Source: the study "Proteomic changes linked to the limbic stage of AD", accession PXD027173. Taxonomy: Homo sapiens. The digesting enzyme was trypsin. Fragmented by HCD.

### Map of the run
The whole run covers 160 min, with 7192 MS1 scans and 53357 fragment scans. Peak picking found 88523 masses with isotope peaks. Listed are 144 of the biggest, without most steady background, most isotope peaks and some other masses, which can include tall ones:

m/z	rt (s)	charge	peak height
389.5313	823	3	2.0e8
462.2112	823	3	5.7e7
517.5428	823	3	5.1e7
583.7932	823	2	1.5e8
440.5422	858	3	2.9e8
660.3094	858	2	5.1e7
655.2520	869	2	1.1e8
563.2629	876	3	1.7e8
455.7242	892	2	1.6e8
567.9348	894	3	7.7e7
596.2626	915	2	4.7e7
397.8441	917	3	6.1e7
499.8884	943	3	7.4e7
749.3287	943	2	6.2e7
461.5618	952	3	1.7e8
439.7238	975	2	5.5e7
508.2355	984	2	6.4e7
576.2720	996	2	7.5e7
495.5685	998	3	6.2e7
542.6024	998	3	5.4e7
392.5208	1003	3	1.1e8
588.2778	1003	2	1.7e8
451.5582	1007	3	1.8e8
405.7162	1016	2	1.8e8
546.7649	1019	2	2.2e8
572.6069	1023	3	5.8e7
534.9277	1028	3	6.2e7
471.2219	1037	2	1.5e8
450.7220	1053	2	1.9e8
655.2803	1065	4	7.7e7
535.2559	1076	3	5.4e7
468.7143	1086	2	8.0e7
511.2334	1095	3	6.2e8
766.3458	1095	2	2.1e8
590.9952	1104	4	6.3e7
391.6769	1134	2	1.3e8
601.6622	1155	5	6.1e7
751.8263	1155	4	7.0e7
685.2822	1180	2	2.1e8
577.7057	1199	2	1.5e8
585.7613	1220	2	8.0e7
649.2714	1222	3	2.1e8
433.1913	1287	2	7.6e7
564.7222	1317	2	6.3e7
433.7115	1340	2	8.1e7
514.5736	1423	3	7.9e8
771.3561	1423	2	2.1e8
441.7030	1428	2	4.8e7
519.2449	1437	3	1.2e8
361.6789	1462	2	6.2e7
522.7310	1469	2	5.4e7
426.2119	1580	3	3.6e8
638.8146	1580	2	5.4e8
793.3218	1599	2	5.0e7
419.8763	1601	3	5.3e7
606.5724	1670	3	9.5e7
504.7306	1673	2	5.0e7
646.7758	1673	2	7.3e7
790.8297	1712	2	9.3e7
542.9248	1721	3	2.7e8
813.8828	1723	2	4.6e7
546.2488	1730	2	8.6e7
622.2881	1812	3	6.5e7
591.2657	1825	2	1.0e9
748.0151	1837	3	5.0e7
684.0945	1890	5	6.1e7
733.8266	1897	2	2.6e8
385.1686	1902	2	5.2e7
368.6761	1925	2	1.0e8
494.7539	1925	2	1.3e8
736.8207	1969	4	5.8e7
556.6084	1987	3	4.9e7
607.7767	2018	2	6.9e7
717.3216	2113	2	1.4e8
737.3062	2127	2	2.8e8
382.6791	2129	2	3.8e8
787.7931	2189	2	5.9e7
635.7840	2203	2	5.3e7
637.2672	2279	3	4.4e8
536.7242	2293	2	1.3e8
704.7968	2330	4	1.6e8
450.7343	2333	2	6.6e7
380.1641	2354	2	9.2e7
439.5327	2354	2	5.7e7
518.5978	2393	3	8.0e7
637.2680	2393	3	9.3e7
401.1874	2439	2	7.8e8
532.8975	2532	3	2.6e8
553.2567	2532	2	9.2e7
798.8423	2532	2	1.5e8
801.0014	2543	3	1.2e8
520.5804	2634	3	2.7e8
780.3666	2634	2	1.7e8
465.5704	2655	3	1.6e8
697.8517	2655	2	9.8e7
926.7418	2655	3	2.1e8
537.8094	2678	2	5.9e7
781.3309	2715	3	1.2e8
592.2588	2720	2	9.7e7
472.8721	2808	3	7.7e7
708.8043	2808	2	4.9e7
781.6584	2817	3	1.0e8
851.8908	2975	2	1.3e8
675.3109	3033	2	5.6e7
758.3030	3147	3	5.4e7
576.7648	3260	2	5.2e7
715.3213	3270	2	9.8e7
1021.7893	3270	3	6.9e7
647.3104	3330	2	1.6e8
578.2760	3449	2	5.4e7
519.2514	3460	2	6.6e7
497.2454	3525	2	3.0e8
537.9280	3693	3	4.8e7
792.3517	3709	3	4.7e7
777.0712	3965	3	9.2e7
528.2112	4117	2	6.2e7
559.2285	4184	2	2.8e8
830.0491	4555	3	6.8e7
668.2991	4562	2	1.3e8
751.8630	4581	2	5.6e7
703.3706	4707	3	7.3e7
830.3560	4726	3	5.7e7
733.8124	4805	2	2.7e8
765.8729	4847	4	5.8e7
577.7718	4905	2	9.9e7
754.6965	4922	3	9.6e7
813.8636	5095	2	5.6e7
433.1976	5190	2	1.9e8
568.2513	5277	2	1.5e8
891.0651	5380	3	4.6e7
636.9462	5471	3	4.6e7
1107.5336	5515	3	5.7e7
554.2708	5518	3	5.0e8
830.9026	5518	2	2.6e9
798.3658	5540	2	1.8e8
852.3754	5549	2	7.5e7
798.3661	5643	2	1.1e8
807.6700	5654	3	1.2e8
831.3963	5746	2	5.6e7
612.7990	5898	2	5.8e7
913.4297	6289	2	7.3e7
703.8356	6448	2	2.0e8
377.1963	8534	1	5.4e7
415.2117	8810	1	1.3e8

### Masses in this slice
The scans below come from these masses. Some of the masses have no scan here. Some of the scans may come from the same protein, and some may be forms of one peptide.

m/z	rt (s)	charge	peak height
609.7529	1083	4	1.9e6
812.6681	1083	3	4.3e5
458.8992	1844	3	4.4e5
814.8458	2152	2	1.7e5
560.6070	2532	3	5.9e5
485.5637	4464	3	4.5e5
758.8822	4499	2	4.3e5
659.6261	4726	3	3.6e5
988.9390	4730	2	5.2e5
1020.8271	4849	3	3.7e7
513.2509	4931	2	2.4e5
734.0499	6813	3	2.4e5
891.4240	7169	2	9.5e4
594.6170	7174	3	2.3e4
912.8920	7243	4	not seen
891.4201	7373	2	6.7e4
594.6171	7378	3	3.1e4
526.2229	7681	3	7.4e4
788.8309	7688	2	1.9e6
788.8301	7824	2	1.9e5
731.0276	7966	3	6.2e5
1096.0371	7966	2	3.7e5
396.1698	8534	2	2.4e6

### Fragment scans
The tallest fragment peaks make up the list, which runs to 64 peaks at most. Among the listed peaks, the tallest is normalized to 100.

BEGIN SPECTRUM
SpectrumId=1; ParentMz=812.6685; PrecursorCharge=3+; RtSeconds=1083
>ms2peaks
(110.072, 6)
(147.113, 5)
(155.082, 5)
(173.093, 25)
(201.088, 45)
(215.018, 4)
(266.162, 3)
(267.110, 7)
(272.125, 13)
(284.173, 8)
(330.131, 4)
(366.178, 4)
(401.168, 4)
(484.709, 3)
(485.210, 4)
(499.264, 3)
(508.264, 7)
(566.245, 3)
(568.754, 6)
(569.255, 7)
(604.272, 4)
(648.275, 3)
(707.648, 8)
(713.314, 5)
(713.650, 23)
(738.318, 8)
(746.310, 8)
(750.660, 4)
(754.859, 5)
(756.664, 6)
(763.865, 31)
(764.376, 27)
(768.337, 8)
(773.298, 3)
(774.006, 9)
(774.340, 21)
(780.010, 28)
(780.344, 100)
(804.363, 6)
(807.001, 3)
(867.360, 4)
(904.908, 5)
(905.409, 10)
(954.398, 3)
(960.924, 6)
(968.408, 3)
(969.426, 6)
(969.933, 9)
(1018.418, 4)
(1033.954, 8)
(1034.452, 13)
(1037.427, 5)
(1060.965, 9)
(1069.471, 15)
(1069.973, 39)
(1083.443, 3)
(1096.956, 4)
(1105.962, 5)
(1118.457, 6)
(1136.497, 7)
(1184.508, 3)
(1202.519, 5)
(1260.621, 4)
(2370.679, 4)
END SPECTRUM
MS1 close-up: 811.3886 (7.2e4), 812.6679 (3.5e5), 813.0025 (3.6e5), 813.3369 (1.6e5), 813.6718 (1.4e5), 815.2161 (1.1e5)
Candidate: AEAEENEKETAVS[Phospho]TEDDSHHK, high, 99%
Protein: SPARC-like protein 1 (SPARCL1, Q14515)
Assignments: [(110.072, "immonium H"), (147.113, "y1"), (173.093, "a2"), (201.088, "b2"), (266.162, "y2-18"), (272.125, "b3"), (284.173, "y2"), (330.131, "internal EAE"), (401.168, "b4"), (484.709, "y8^2+"), (485.210, "y8^2+ 13C"), (508.264, "y4"), (566.245, "b10^2+"), (568.754, "y10-98^2+"), (569.255, "y10-98^2+ 13C"), (604.272, "y11-98^2+"), (738.318, "y6"), (773.298, "b7"), (780.010, "parent-98^3+"), (807.001, "parent-17^3+"), (867.360, "y7"), (904.908, "y16-98^2+"), (968.408, "y8"), (969.426, "y17-98^2+"), (969.933, "y17-98^2+ 13C"), (1018.418, "y17^2+"), (1033.954, "y18-98^2+"), (1034.452, "y18-98^2+ 13C"), (1037.427, "y9-98"), (1069.471, "y19-98^2+"), (1118.457, "y19^2+"), (1136.497, "y10-98"), (1184.508, "b11-18"), (1202.519, "b11")]

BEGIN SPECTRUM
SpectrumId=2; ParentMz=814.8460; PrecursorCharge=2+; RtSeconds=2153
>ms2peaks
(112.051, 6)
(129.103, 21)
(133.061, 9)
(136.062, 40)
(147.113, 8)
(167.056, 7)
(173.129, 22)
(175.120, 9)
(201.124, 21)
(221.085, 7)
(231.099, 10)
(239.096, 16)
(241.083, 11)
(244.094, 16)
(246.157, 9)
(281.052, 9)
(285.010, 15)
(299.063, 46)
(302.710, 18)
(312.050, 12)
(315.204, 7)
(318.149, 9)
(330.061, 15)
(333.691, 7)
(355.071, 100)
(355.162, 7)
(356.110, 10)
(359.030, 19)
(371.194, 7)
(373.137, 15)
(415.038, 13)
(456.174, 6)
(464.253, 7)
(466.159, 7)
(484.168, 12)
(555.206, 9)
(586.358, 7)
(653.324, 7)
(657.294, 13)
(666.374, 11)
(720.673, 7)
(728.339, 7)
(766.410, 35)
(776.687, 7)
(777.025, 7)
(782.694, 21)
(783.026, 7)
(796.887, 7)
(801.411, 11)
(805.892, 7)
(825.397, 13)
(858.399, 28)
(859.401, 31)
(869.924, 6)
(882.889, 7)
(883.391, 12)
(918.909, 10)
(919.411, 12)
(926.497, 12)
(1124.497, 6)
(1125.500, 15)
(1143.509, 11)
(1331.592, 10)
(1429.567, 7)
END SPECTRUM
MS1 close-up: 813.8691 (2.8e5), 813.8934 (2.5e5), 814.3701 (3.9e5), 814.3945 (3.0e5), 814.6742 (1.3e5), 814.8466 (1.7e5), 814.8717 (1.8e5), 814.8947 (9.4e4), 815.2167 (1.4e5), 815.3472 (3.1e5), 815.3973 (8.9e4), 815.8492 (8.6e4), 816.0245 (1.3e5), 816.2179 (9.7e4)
Candidate: TVSTSS[Phospho]QPEENVDR, very low, 20% or TVSTS[Phospho]SQPEENVDR, very low, 15% or TVST[Phospho]SSQPEENVDR, very low, 15% or TVS[Phospho]TSSQPEENVDR, very low, 10%
Protein: Tyrosine-protein kinase ABL2 (ABL2, P42684), if the peptide is right
Assignments (top candidate): [(173.129, "a2"), (175.120, "y1"), (201.124, "b2"), (371.194, "b4-18"), (858.399, "y7")]

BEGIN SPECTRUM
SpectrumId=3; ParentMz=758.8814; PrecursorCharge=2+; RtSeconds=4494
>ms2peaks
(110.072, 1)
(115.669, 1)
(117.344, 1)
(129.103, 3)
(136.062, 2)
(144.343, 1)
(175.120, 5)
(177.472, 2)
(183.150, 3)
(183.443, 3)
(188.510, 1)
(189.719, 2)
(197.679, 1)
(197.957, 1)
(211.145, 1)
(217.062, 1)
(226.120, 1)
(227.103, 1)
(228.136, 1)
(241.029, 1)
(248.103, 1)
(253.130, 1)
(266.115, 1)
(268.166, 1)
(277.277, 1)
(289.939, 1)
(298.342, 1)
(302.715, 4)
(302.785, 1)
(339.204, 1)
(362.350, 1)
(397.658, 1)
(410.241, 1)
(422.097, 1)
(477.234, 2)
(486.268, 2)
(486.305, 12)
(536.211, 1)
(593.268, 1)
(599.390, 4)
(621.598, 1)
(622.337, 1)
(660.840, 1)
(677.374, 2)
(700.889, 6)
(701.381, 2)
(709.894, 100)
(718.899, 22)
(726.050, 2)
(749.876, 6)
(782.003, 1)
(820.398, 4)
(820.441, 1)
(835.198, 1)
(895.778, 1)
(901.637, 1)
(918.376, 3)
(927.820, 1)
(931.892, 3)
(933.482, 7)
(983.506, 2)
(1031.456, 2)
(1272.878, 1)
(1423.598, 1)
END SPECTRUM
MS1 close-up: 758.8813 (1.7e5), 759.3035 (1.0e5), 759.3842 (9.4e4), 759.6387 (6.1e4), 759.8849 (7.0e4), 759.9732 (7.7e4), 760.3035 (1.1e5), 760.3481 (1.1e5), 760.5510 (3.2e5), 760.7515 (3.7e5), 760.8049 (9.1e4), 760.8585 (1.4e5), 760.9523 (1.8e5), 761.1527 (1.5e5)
Candidate: [Gln->pyro-Glu]-QVS[Phospho]GPERTIPITR, low, 60% or [Gln->pyro-Glu]-QVSGPERT[Phospho]IPITR, very low, 30%
Protein: Alpha-crystallin B chain (CRYAB, P02511)
Assignments (top candidate): [(175.120, "y1"), (183.150, "internal IP-28"), (211.145, "internal IP"), (227.103, "internal PE"), (486.305, "y4"), (599.390, "y5"), (709.894, "parent-98^2+"), (749.876, "parent-18^2+"), (820.398, "b8-98"), (918.376, "b8"), (933.482, "b9-98"), (1031.456, "b9")]

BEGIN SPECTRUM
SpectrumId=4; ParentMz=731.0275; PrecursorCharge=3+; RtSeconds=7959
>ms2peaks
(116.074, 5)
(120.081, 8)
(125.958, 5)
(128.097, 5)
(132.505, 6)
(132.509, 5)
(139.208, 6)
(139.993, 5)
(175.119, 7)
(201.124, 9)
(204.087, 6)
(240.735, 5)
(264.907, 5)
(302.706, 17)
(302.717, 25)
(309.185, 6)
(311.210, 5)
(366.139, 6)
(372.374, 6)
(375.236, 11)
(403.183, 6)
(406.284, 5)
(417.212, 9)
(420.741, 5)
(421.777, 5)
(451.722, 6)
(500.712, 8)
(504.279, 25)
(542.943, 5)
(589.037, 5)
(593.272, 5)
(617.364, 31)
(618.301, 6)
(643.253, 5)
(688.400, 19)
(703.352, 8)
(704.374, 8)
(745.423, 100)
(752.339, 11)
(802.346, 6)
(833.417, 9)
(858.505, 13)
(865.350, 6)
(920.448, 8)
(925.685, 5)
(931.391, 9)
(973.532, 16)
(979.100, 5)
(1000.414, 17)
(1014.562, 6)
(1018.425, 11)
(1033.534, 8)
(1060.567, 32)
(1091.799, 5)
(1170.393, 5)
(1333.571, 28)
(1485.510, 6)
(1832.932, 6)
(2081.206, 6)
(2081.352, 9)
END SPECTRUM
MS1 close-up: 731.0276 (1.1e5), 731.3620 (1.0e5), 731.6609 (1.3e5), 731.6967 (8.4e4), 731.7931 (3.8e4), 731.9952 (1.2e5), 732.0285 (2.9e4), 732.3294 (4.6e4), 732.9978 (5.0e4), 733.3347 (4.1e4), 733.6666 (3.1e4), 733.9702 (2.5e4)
Candidate: [Gln->pyro-Glu]-QGLKS[Phospho]PQESLSDLGAIESLR, high, 99%
Protein: Syndetin (VPS50, Q96JG6)
Assignments: [(175.119, "y1"), (201.124, "internal SL"), (309.185, "y5^2+"), (375.236, "y3"), (403.183, "internal SLSD"), (417.212, "b8-98^2+"), (500.712, "b9-18^2+"), (504.279, "y4"), (617.364, "y5"), (618.301, "b12-98^2+"), (688.400, "y6"), (703.352, "b14-98^2+"), (704.374, "b7-98"), (745.423, "y7"), (752.339, "b14^2+"), (802.346, "b7"), (833.417, "b8-98"), (858.505, "y8"), (920.448, "b9-98"), (931.391, "b8"), (973.532, "y9"), (1000.414, "b9-18"), (1018.425, "b9"), (1033.534, "b10-98"), (1060.567, "y10"), (1333.571, "b12")]

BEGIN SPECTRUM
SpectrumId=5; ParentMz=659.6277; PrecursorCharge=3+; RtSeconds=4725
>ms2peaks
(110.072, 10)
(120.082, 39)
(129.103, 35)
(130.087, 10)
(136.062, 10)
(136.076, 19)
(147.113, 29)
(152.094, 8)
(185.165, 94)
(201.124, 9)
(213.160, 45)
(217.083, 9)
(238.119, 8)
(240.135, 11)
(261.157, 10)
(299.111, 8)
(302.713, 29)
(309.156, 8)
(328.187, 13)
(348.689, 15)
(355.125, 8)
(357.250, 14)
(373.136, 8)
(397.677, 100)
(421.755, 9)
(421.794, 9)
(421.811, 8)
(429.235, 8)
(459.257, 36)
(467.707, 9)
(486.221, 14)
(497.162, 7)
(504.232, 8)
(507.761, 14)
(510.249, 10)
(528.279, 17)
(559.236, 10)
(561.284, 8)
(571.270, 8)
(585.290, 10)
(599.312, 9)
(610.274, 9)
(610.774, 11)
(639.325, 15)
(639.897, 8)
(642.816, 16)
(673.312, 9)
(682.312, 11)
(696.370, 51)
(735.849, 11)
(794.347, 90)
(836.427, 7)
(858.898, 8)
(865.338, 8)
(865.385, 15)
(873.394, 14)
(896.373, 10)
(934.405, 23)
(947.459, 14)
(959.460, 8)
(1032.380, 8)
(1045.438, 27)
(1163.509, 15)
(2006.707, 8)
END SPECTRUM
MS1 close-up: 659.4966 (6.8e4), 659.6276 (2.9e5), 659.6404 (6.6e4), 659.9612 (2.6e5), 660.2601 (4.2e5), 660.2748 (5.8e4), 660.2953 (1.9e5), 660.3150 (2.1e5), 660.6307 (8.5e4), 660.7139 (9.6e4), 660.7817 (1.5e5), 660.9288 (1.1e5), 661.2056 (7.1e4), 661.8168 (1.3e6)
Candidate: VLDTSSLTQS[Phospho]APAS[Phospho]PTNK, high, 98%
Protein: Regulatory-associated protein of mTOR (RPTOR, Q8N122)
Assignments: [(129.103, "y1-18"), (130.087, "y1-17"), (147.113, "y1"), (185.165, "a2"), (201.124, "internal SL"), (213.160, "b2"), (217.083, "internal DT"), (240.135, "internal APA"), (261.157, "y2"), (328.187, "b3"), (348.689, "y7-98^2+"), (397.677, "y7^2+"), (429.235, "b4"), (459.257, "y4"), (467.707, "y9-98^2+"), (528.279, "y5-98"), (585.290, "b6-18"), (599.312, "y6-98"), (682.312, "y13-98^2+"), (696.370, "y7-98"), (794.347, "y7"), (865.385, "y8"), (934.405, "y9-98"), (1032.380, "y9"), (1163.509, "y11-98")]

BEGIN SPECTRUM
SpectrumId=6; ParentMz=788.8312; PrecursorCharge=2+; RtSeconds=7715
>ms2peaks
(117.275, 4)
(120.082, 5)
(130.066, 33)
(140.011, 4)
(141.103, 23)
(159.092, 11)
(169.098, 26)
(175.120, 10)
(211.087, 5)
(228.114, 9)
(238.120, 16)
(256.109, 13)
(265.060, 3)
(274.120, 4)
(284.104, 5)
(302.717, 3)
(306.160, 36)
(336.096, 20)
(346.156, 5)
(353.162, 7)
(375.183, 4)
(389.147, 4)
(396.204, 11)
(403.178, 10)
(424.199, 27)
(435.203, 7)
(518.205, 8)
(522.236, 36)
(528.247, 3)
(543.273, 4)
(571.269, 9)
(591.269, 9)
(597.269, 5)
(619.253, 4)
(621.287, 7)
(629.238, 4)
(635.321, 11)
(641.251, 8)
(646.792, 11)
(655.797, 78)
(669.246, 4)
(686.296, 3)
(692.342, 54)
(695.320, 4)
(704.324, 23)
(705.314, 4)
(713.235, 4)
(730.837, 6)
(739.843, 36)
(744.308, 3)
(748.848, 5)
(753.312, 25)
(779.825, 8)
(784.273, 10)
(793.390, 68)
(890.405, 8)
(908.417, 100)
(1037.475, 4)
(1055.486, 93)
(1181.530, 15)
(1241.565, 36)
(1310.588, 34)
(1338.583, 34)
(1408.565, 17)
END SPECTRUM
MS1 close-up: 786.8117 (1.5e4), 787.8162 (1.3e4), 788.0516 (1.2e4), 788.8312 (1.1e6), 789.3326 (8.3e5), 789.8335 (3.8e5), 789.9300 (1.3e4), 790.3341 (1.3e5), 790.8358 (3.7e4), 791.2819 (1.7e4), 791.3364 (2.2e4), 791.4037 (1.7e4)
Candidate: APS[Phospho]WFDTGLSEMR, high, 99%
Protein: Alpha-crystallin B chain (CRYAB, P02511)
Assignments: [(120.082, "immonium F"), (141.103, "a2"), (159.092, "immonium W"), (169.098, "b2"), (175.120, "y1"), (238.120, "b3-98"), (265.060, "internal PS[Phospho]"), (306.160, "y2"), (336.096, "b3"), (424.199, "b4-98"), (435.203, "y3"), (522.236, "y4"), (528.247, "y9^2+"), (571.269, "b5-98"), (621.287, "y10^2+"), (635.321, "y5"), (641.251, "a5"), (655.797, "y11-98^2+"), (669.246, "b5"), (686.296, "b6-98"), (692.342, "y6"), (704.324, "y12-98^2+"), (713.235, "internal PS[Phospho]WFD"), (739.843, "parent-98^2+"), (744.308, "y12-18^2+"), (753.312, "y12^2+"), (779.825, "parent-18^2+"), (784.273, "b6"), (793.390, "y7"), (890.405, "y8-18"), (908.417, "y8"), (1037.475, "y9-18"), (1055.486, "y9"), (1241.565, "y10"), (1310.588, "y11-98"), (1408.565, "y11")]

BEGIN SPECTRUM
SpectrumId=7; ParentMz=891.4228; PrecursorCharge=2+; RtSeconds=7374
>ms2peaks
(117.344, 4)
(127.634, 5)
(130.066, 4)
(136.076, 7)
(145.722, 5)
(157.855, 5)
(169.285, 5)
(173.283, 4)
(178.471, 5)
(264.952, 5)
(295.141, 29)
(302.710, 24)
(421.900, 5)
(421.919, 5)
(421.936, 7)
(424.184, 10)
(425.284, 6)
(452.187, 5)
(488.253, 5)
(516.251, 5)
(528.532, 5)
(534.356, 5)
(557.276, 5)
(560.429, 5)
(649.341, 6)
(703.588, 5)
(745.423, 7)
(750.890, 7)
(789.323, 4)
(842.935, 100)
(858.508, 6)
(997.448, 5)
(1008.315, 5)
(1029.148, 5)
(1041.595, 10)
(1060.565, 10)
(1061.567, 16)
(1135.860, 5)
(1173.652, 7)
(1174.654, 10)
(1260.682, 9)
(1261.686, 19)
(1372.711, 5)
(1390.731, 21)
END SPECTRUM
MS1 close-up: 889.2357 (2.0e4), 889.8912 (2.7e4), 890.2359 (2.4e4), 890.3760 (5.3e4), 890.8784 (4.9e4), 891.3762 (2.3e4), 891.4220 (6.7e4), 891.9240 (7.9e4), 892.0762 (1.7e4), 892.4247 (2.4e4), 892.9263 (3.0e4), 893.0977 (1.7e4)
Relative to scan 4, this peptide measures about 409.23 Da lighter. Recurring here: that scan's y7, y8 and y10.
Candidate: S[Phospho]PQESLSDLGAIESLR, fairly high, 90%
Protein: Syndetin (VPS50, Q96JG6)
Assignments: [(295.141, "b3-98"), (424.184, "b4-98"), (745.423, "y7"), (750.890, "y14-17^2+"), (858.508, "y8"), (1060.565, "y10"), (1173.652, "y11"), (1260.682, "y12"), (1372.711, "y13-17")]

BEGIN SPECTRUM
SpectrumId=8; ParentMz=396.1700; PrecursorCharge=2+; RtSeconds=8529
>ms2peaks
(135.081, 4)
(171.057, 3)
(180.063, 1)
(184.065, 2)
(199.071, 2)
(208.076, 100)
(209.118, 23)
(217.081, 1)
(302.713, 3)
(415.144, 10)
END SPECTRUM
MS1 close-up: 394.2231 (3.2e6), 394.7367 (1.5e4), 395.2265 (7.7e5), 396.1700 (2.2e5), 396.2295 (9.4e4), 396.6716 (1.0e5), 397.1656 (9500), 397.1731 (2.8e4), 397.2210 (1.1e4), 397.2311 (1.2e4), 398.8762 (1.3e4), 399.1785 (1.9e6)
Candidate: unknown

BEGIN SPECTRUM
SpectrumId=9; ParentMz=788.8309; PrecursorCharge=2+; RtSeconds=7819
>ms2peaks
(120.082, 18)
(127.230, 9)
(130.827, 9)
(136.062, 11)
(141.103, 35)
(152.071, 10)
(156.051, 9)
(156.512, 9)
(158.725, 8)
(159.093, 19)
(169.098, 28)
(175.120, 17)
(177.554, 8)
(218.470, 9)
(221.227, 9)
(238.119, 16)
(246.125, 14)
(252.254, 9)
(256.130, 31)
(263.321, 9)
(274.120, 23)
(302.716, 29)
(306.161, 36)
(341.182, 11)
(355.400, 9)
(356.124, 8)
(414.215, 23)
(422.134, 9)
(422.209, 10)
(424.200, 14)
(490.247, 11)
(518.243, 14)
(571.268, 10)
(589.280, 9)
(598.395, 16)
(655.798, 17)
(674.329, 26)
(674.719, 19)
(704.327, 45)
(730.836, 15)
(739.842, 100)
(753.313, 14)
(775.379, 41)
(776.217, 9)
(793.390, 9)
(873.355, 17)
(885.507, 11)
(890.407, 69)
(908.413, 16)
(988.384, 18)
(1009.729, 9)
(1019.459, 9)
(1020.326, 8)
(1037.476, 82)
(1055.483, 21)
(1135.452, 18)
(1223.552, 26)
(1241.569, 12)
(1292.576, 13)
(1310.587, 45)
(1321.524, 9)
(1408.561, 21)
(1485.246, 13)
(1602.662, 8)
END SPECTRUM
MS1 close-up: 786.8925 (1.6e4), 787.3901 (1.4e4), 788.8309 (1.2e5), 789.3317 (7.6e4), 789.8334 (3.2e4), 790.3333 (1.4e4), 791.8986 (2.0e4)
The same precursor as scan 6, but 2 min later. A modification may sit on another residue here, which would move the fragments between the two sites. Recurring here: scan 6's b2, y1, y2, y11 and y12^2+.
Candidate: APSWFDTGLS[Phospho]EMR, high, 98%
Protein: Alpha-crystallin B chain (CRYAB, P02511)
Assignments: [(120.082, "immonium F"), (141.103, "a2"), (159.093, "immonium W"), (169.098, "b2"), (175.120, "y1"), (238.119, "b3-18"), (246.125, "internal SW-28"), (256.130, "b3"), (274.120, "internal SW"), (306.161, "y2"), (424.200, "b4-18"), (518.243, "internal PSWF"), (571.268, "b5-18"), (589.280, "b5"), (655.798, "y11-98^2+"), (674.329, "y6-98"), (704.327, "y12-98^2+"), (739.842, "parent-98^2+"), (753.313, "y12^2+"), (775.379, "y7-98"), (873.355, "y7"), (890.407, "y8-98"), (988.384, "y8"), (1037.476, "y9-98"), (1135.452, "y9"), (1223.552, "y10-98"), (1310.587, "y11-98"), (1321.524, "y10"), (1408.561, "y11")]

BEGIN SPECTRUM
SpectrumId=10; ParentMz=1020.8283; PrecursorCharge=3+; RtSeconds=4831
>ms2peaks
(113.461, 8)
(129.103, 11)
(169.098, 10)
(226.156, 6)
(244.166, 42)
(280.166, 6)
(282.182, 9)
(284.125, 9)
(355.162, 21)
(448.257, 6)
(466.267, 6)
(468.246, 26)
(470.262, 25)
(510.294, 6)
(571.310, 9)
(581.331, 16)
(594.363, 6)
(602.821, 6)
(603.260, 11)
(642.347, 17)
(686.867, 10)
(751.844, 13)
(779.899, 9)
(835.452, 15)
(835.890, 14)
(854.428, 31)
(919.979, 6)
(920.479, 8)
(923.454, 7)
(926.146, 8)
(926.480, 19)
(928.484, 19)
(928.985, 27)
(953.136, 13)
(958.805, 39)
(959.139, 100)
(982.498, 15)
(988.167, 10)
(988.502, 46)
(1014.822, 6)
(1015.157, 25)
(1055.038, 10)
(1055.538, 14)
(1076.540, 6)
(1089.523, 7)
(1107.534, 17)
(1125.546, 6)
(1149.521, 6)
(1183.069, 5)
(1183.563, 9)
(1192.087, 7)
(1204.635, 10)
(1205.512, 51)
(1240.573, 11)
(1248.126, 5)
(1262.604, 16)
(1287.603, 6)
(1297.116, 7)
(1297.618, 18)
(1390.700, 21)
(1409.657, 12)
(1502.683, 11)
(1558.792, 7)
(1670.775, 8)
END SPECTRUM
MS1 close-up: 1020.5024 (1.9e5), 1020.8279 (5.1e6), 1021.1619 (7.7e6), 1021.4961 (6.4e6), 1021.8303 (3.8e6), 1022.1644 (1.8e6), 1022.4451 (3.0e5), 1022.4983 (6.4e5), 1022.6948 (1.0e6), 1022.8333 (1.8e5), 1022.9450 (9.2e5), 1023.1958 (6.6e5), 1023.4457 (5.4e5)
Candidate: unassigned

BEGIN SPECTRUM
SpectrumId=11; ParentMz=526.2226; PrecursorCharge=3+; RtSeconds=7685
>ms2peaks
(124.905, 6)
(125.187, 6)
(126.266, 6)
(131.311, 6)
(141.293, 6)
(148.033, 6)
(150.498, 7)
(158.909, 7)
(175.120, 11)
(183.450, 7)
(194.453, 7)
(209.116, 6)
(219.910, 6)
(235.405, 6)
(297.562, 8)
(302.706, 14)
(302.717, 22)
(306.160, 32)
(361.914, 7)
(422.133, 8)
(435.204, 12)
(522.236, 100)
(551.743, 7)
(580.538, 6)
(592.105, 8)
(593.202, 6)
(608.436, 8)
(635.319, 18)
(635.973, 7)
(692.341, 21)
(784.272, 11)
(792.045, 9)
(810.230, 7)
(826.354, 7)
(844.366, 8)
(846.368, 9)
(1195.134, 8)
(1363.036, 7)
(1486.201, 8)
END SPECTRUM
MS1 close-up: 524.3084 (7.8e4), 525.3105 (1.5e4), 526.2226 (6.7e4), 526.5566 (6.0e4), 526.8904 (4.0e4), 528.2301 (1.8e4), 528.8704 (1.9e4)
The same neutral mass as scan 6, in a different charge state. Recurring here: scan 6's b6, y1, y2, y3, y4, y5 and y6.
Candidate: APS[Phospho]WFDTGLSEMR, fairly high, 95%
Protein: Alpha-crystallin B chain (CRYAB, P02511)
Assignments: [(175.120, "y1"), (306.160, "y2"), (435.204, "y3"), (522.236, "y4"), (635.319, "y5"), (692.341, "y6"), (784.272, "b6"), (844.366, "b8-98")]

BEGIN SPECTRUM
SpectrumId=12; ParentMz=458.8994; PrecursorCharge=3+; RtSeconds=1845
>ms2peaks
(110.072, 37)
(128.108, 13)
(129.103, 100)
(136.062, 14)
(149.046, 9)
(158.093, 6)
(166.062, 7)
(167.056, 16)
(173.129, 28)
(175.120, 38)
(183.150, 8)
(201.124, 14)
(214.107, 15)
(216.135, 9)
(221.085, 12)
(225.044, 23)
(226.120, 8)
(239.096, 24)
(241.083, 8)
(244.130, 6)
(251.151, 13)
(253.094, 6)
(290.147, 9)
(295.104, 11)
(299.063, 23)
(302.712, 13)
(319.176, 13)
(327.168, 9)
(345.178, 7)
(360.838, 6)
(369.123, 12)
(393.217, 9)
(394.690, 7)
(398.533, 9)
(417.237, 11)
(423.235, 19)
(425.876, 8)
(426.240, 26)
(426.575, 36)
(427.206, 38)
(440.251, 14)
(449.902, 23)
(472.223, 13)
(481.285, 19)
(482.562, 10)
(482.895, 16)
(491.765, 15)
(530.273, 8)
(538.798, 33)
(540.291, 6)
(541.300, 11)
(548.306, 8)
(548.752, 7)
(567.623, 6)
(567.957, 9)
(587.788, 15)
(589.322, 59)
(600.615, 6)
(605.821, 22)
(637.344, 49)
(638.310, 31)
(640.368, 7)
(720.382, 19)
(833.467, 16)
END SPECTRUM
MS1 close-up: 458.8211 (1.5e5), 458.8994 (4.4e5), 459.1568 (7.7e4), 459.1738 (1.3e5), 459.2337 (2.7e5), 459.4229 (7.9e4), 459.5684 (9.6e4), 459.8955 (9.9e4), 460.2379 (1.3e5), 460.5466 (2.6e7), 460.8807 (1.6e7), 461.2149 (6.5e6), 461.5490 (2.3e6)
Candidate: VTDKLT[Phospho]PIHDR, high, 99%
Protein: Proteasome subunit beta type-6 (PSMB6, P28072)
Assignments: [(110.072, "immonium H"), (158.093, "y1-17"), (173.129, "a2"), (175.120, "y1"), (201.124, "b2"), (214.107, "y3^2+"), (216.135, "internal DK-28"), (244.130, "internal DK"), (251.151, "internal IH"), (253.094, "internal HD"), (290.147, "y2"), (295.104, "internal LT[Phospho]"), (319.176, "y5^2+"), (327.168, "internal TDK-18"), (345.178, "internal TDK"), (417.237, "y7-98^2+"), (425.876, "y10^3+"), (426.240, "parent-98^3+"), (426.575, "parent-98^3+ 13C"), (427.206, "y3"), (481.285, "y8-98^2+"), (530.273, "y8^2+"), (538.798, "y9-98^2+"), (540.291, "y4"), (587.788, "y9^2+"), (589.322, "y10-98^2+"), (637.344, "y5"), (638.310, "y10^2+"), (640.368, "b6-98"), (720.382, "y6-98"), (833.467, "y7-98")]

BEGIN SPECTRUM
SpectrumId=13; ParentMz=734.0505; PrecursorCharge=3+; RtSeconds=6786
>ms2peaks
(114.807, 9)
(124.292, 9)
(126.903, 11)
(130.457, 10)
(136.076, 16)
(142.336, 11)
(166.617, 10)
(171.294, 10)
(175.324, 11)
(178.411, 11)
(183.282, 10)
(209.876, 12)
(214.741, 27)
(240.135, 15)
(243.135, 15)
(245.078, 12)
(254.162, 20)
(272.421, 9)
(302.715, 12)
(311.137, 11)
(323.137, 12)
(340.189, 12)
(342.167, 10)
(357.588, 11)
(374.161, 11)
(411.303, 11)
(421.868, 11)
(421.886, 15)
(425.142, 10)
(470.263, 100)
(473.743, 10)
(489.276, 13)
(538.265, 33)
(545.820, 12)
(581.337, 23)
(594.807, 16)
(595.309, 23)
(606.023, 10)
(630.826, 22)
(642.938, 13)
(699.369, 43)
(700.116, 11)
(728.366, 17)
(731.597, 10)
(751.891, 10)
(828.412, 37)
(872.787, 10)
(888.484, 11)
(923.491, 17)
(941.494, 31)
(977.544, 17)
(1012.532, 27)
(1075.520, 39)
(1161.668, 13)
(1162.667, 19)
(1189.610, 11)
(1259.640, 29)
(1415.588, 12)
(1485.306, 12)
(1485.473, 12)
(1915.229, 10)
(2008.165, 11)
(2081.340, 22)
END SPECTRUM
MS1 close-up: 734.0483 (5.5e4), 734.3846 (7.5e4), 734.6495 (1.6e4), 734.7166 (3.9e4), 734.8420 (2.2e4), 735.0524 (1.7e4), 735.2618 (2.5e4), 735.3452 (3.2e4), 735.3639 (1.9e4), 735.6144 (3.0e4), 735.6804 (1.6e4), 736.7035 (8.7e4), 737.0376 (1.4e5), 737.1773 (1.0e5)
Candidate: RPLLLS[Phospho]ADELALETQPPEK, fairly high, 90%
Protein: Major facilitator superfamily domain-containing protein 4A (MFSD4A, Q8N468)
Assignments: [(243.135, "internal EL"), (245.078, "internal DE"), (254.162, "b2"), (470.263, "y4"), (473.743, "b8^2+"), (489.276, "b9-98^2+"), (538.265, "b9^2+"), (545.820, "b10-98^2+"), (581.337, "b11-98^2+"), (594.807, "b10^2+"), (595.309, "b10^2+ 13C"), (699.369, "y6"), (728.366, "parent-17^3+"), (828.412, "y7"), (923.491, "y8-18"), (941.494, "y8"), (977.544, "b9-98"), (1012.532, "y9"), (1075.520, "b9"), (1161.668, "b11-98"), (1259.640, "b11")]

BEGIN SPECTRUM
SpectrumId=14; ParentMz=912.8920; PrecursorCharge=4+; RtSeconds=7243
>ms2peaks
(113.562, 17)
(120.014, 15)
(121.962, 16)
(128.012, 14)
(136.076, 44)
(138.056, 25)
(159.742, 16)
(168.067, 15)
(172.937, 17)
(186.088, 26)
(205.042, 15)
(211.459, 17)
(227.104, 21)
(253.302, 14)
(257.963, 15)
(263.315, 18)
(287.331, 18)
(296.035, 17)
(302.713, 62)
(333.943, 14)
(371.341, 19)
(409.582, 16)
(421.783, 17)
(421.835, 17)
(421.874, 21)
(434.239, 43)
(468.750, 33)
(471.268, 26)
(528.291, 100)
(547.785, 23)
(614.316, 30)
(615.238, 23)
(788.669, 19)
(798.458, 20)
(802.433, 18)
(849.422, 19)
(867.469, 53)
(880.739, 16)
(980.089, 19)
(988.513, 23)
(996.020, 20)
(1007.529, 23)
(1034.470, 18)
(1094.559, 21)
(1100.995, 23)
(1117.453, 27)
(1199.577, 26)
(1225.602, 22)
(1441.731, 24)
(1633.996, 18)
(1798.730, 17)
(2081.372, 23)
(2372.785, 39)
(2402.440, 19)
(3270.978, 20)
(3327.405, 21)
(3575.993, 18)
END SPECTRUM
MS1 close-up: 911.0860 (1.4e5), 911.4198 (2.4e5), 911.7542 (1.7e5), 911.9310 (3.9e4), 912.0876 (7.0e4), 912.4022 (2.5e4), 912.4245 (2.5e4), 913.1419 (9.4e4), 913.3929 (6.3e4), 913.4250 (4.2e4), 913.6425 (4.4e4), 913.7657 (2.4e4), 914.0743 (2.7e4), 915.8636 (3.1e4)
Candidate: GAEQDNPNQYSWGENYAGSSGLMSAS[Phospho]PELGPAQR, fairly high, 90%
Protein: 4'-phosphopantetheine phosphatase (PANK4, Q9NVE7)
Assignments: [(136.076, "immonium Y"), (434.239, "y8^2+"), (468.750, "y9-98^2+"), (471.268, "y4"), (528.291, "y5"), (547.785, "y11-98^2+"), (615.238, "b6"), (849.422, "y18-98^2+"), (867.469, "y8"), (1007.529, "y10-98"), (1034.470, "y9"), (1094.559, "y11-98"), (1117.453, "b10"), (1225.602, "y12-98")]

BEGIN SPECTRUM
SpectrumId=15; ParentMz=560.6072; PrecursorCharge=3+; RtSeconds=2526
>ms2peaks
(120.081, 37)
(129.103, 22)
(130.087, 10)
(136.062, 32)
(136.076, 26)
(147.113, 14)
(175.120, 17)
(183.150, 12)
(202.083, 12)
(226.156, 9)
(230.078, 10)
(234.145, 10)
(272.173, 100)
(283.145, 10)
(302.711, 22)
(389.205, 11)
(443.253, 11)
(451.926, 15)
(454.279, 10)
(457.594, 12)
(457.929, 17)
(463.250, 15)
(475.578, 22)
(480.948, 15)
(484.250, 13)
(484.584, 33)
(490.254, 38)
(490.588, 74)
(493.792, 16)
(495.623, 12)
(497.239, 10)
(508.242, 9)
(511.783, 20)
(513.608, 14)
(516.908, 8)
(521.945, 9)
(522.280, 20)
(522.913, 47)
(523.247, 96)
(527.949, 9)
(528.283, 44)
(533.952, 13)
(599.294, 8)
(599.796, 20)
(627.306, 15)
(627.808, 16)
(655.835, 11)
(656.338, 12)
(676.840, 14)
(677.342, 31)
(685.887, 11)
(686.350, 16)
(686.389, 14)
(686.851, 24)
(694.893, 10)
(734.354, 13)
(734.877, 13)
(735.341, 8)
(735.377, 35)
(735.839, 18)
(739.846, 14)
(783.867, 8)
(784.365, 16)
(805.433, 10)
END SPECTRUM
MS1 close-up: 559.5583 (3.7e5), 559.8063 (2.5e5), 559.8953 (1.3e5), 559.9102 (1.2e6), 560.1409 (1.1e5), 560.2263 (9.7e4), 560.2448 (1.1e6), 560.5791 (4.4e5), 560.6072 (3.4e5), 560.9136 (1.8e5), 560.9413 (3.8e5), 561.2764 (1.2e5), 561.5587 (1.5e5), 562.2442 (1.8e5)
Candidate: LPGNRPTS[Phospho]PKIS[Phospho]PR, medium, 80% or LPGNRPT[Phospho]SPKIS[Phospho]PR, very low, 5%
Protein: Isoform PDE4B3 of 3',5'-cyclic-AMP phosphodiesterase 4B (PDE4B, Q07343-3)
Assignments (top candidate): [(175.120, "y1"), (183.150, "a2"), (272.173, "y2"), (389.205, "y6^2+"), (454.279, "y4-98"), (522.913, "y13^3+"), (527.949, "parent-98^3+"), (655.835, "b12-98^2+"), (656.338, "b12-98^2+ 13C"), (686.350, "y12-98^2+"), (686.851, "y12-98^2+ 13C"), (734.877, "y13-98^2+"), (735.341, "y12^2+"), (783.867, "y13^2+"), (805.433, "b8-98")]

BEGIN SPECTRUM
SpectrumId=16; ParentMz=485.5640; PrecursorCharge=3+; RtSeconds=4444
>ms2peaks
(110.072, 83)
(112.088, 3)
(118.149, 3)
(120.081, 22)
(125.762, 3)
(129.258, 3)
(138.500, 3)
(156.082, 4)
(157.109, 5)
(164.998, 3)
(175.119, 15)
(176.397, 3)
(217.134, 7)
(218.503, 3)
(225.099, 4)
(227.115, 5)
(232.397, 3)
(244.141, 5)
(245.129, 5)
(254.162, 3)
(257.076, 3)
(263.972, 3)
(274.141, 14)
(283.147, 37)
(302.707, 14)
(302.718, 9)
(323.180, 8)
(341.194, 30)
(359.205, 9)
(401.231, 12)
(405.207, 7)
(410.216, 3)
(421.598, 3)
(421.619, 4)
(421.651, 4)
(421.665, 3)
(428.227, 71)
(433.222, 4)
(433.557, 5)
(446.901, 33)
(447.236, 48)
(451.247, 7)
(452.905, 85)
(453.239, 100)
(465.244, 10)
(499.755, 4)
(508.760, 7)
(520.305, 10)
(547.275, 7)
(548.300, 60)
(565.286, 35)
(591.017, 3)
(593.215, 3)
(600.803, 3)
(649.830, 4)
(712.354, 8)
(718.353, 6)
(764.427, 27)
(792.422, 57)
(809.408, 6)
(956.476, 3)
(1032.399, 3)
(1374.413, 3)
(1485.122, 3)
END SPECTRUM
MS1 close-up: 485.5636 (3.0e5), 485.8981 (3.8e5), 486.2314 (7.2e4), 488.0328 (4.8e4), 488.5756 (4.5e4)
Candidate: RPFFPFHS[Phospho]PSR, fairly high, 95% or RPFFPFHSPS[Phospho]R, very low, 5%
Protein: Alpha-crystallin B chain (CRYAB, P02511)
Assignments (top candidate): [(110.072, "immonium H"), (112.088, "immonium R-17"), (120.081, "immonium F"), (157.109, "y1-18"), (175.119, "y1"), (217.134, "internal PF-28"), (244.141, "y2-18"), (245.129, "internal PF"), (254.162, "b2"), (283.147, "y5-98^2+"), (323.180, "b5^2+"), (341.194, "y3-18"), (359.205, "y3"), (401.231, "b3"), (405.207, "y7-98^2+"), (428.227, "y4-98"), (452.905, "parent-98^3+"), (453.239, "parent-98^3+ 13C"), (465.244, "b7^2+"), (499.755, "b8-98^2+"), (520.305, "a4"), (548.300, "b4"), (565.286, "y5-98"), (600.803, "y10-98^2+"), (712.354, "y6-98"), (764.427, "a6"), (792.422, "b6"), (809.408, "y7-98"), (956.476, "y8-98")]

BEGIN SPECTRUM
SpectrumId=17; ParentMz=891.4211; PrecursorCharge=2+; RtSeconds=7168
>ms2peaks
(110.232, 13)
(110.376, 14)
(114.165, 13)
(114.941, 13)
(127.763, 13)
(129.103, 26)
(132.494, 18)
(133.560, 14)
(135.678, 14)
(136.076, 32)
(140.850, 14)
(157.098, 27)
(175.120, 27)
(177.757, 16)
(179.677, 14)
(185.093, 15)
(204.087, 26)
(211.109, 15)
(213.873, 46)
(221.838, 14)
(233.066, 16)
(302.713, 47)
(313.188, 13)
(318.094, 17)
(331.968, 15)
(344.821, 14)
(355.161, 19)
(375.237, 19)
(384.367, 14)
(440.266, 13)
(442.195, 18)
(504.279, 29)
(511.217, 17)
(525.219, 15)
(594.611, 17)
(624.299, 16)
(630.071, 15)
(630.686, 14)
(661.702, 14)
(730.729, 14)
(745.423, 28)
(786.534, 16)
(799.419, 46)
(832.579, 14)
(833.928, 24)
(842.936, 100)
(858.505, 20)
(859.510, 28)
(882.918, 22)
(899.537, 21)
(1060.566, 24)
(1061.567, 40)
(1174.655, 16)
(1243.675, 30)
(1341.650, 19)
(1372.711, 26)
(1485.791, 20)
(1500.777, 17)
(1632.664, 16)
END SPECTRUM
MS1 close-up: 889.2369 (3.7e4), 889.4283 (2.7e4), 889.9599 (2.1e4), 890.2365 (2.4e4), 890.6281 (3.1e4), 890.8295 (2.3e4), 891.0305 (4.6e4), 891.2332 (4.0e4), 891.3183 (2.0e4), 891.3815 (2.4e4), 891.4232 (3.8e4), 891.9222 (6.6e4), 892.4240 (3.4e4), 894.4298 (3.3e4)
Same precursor as scan 7, but 3 min earlier. A modification may sit on another residue here, which would move the fragments between the two sites. The peaks in common include scan 7's y7, y8 and y10.
Candidate: SPQES[Phospho]LSDLGAIESLR, high, 98%
Protein: Syndetin (VPS50, Q96JG6)
Assignments: [(157.098, "a2"), (175.120, "y1"), (185.093, "b2"), (355.161, "internal PQE"), (375.237, "y3"), (442.195, "b4"), (504.279, "y4"), (511.217, "b5-98"), (624.299, "b6-98"), (745.423, "y7"), (858.505, "y8"), (882.918, "parent-17^2+"), (1060.566, "y10")]

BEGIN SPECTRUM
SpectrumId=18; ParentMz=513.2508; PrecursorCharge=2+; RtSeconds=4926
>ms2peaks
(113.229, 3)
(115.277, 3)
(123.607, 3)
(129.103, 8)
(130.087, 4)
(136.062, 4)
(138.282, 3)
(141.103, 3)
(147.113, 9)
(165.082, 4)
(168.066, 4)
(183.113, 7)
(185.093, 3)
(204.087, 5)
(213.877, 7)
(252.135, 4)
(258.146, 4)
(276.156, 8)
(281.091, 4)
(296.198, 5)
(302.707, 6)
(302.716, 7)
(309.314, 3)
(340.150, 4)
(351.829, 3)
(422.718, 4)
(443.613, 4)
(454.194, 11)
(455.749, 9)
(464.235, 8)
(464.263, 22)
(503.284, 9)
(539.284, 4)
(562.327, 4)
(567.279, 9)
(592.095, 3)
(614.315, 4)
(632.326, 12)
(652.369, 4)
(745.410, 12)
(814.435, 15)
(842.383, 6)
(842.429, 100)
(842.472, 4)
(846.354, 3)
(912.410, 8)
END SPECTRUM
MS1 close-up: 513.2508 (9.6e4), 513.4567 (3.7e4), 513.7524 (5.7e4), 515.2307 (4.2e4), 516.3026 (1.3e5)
Candidate: LS[Phospho]LENLEK, high, 99%
Protein: Phosphatidylinositide phosphatase SAC2 (INPP5F, Q9Y2H2)
Assignments: [(129.103, "y1-18"), (130.087, "y1-17"), (147.113, "y1"), (183.113, "b2-98"), (258.146, "y2-18"), (276.156, "y2"), (281.091, "b2"), (296.198, "b3-98"), (464.263, "parent-98^2+"), (503.284, "y4"), (539.284, "b5-98"), (614.315, "y5-18"), (632.326, "y5"), (652.369, "b6-98"), (745.410, "y6"), (814.435, "y7-98"), (912.410, "y7")]

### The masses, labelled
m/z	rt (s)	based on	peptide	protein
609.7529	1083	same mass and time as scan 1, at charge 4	AEAEENEKETAVS[Phospho]TEDDSHHK	SPARCL1
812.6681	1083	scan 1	AEAEENEKETAVS[Phospho]TEDDSHHK	SPARCL1
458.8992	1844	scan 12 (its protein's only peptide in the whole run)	VTDKLT[Phospho]PIHDR	PSMB6 (rests on one peptide)
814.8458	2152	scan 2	TVSTSS[Phospho]QPEENVDR (only a guess)	ABL2, if the peptide is right
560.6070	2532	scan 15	LPGNRPTS[Phospho]PKIS[Phospho]PR (site uncertain)	PDE4B
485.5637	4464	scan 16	RPFFPFHS[Phospho]PSR (site uncertain)	CRYAB
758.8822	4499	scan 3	[Gln->pyro-Glu]-QVS[Phospho]GPERTIPITR (site uncertain)	CRYAB
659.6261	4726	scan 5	VLDTSSLTQS[Phospho]APAS[Phospho]PTNK	RPTOR
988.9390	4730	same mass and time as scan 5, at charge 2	VLDTSSLTQS[Phospho]APAS[Phospho]PTNK	RPTOR
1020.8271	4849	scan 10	unknown	-
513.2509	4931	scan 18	LS[Phospho]LENLEK	INPP5F
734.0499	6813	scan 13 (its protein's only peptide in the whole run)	RPLLLS[Phospho]ADELALETQPPEK	MFSD4A (rests on one peptide)
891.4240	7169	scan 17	SPQES[Phospho]LSDLGAIESLR	VPS50
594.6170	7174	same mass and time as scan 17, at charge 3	SPQES[Phospho]LSDLGAIESLR	VPS50
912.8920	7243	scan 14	GAEQDNPNQYSWGENYAGSSGLMSAS[Phospho]PELGPAQR	PANK4
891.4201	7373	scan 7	S[Phospho]PQESLSDLGAIESLR	VPS50
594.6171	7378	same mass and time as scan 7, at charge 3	S[Phospho]PQESLSDLGAIESLR	VPS50
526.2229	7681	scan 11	APS[Phospho]WFDTGLSEMR	CRYAB
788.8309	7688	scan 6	APS[Phospho]WFDTGLSEMR	CRYAB
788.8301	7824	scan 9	APSWFDTGLS[Phospho]EMR	CRYAB
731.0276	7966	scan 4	[Gln->pyro-Glu]-QGLKS[Phospho]PQESLSDLGAIESLR	VPS50
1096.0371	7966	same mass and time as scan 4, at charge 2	[Gln->pyro-Glu]-QGLKS[Phospho]PQESLSDLGAIESLR	VPS50
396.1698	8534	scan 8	unknown	-

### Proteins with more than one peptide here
- Scans 3, 6, 9, 11 and 16: 3 peptides of Alpha-crystallin B chain (CRYAB, P02511). These scans cover residues 12-22, 57-69 and 151-163 of its 175 residues.
- Scans 4, 7 and 17: 2 peptides of Syndetin (VPS50, Q96JG6). These scans cover residues 11-30 of its 964 residues.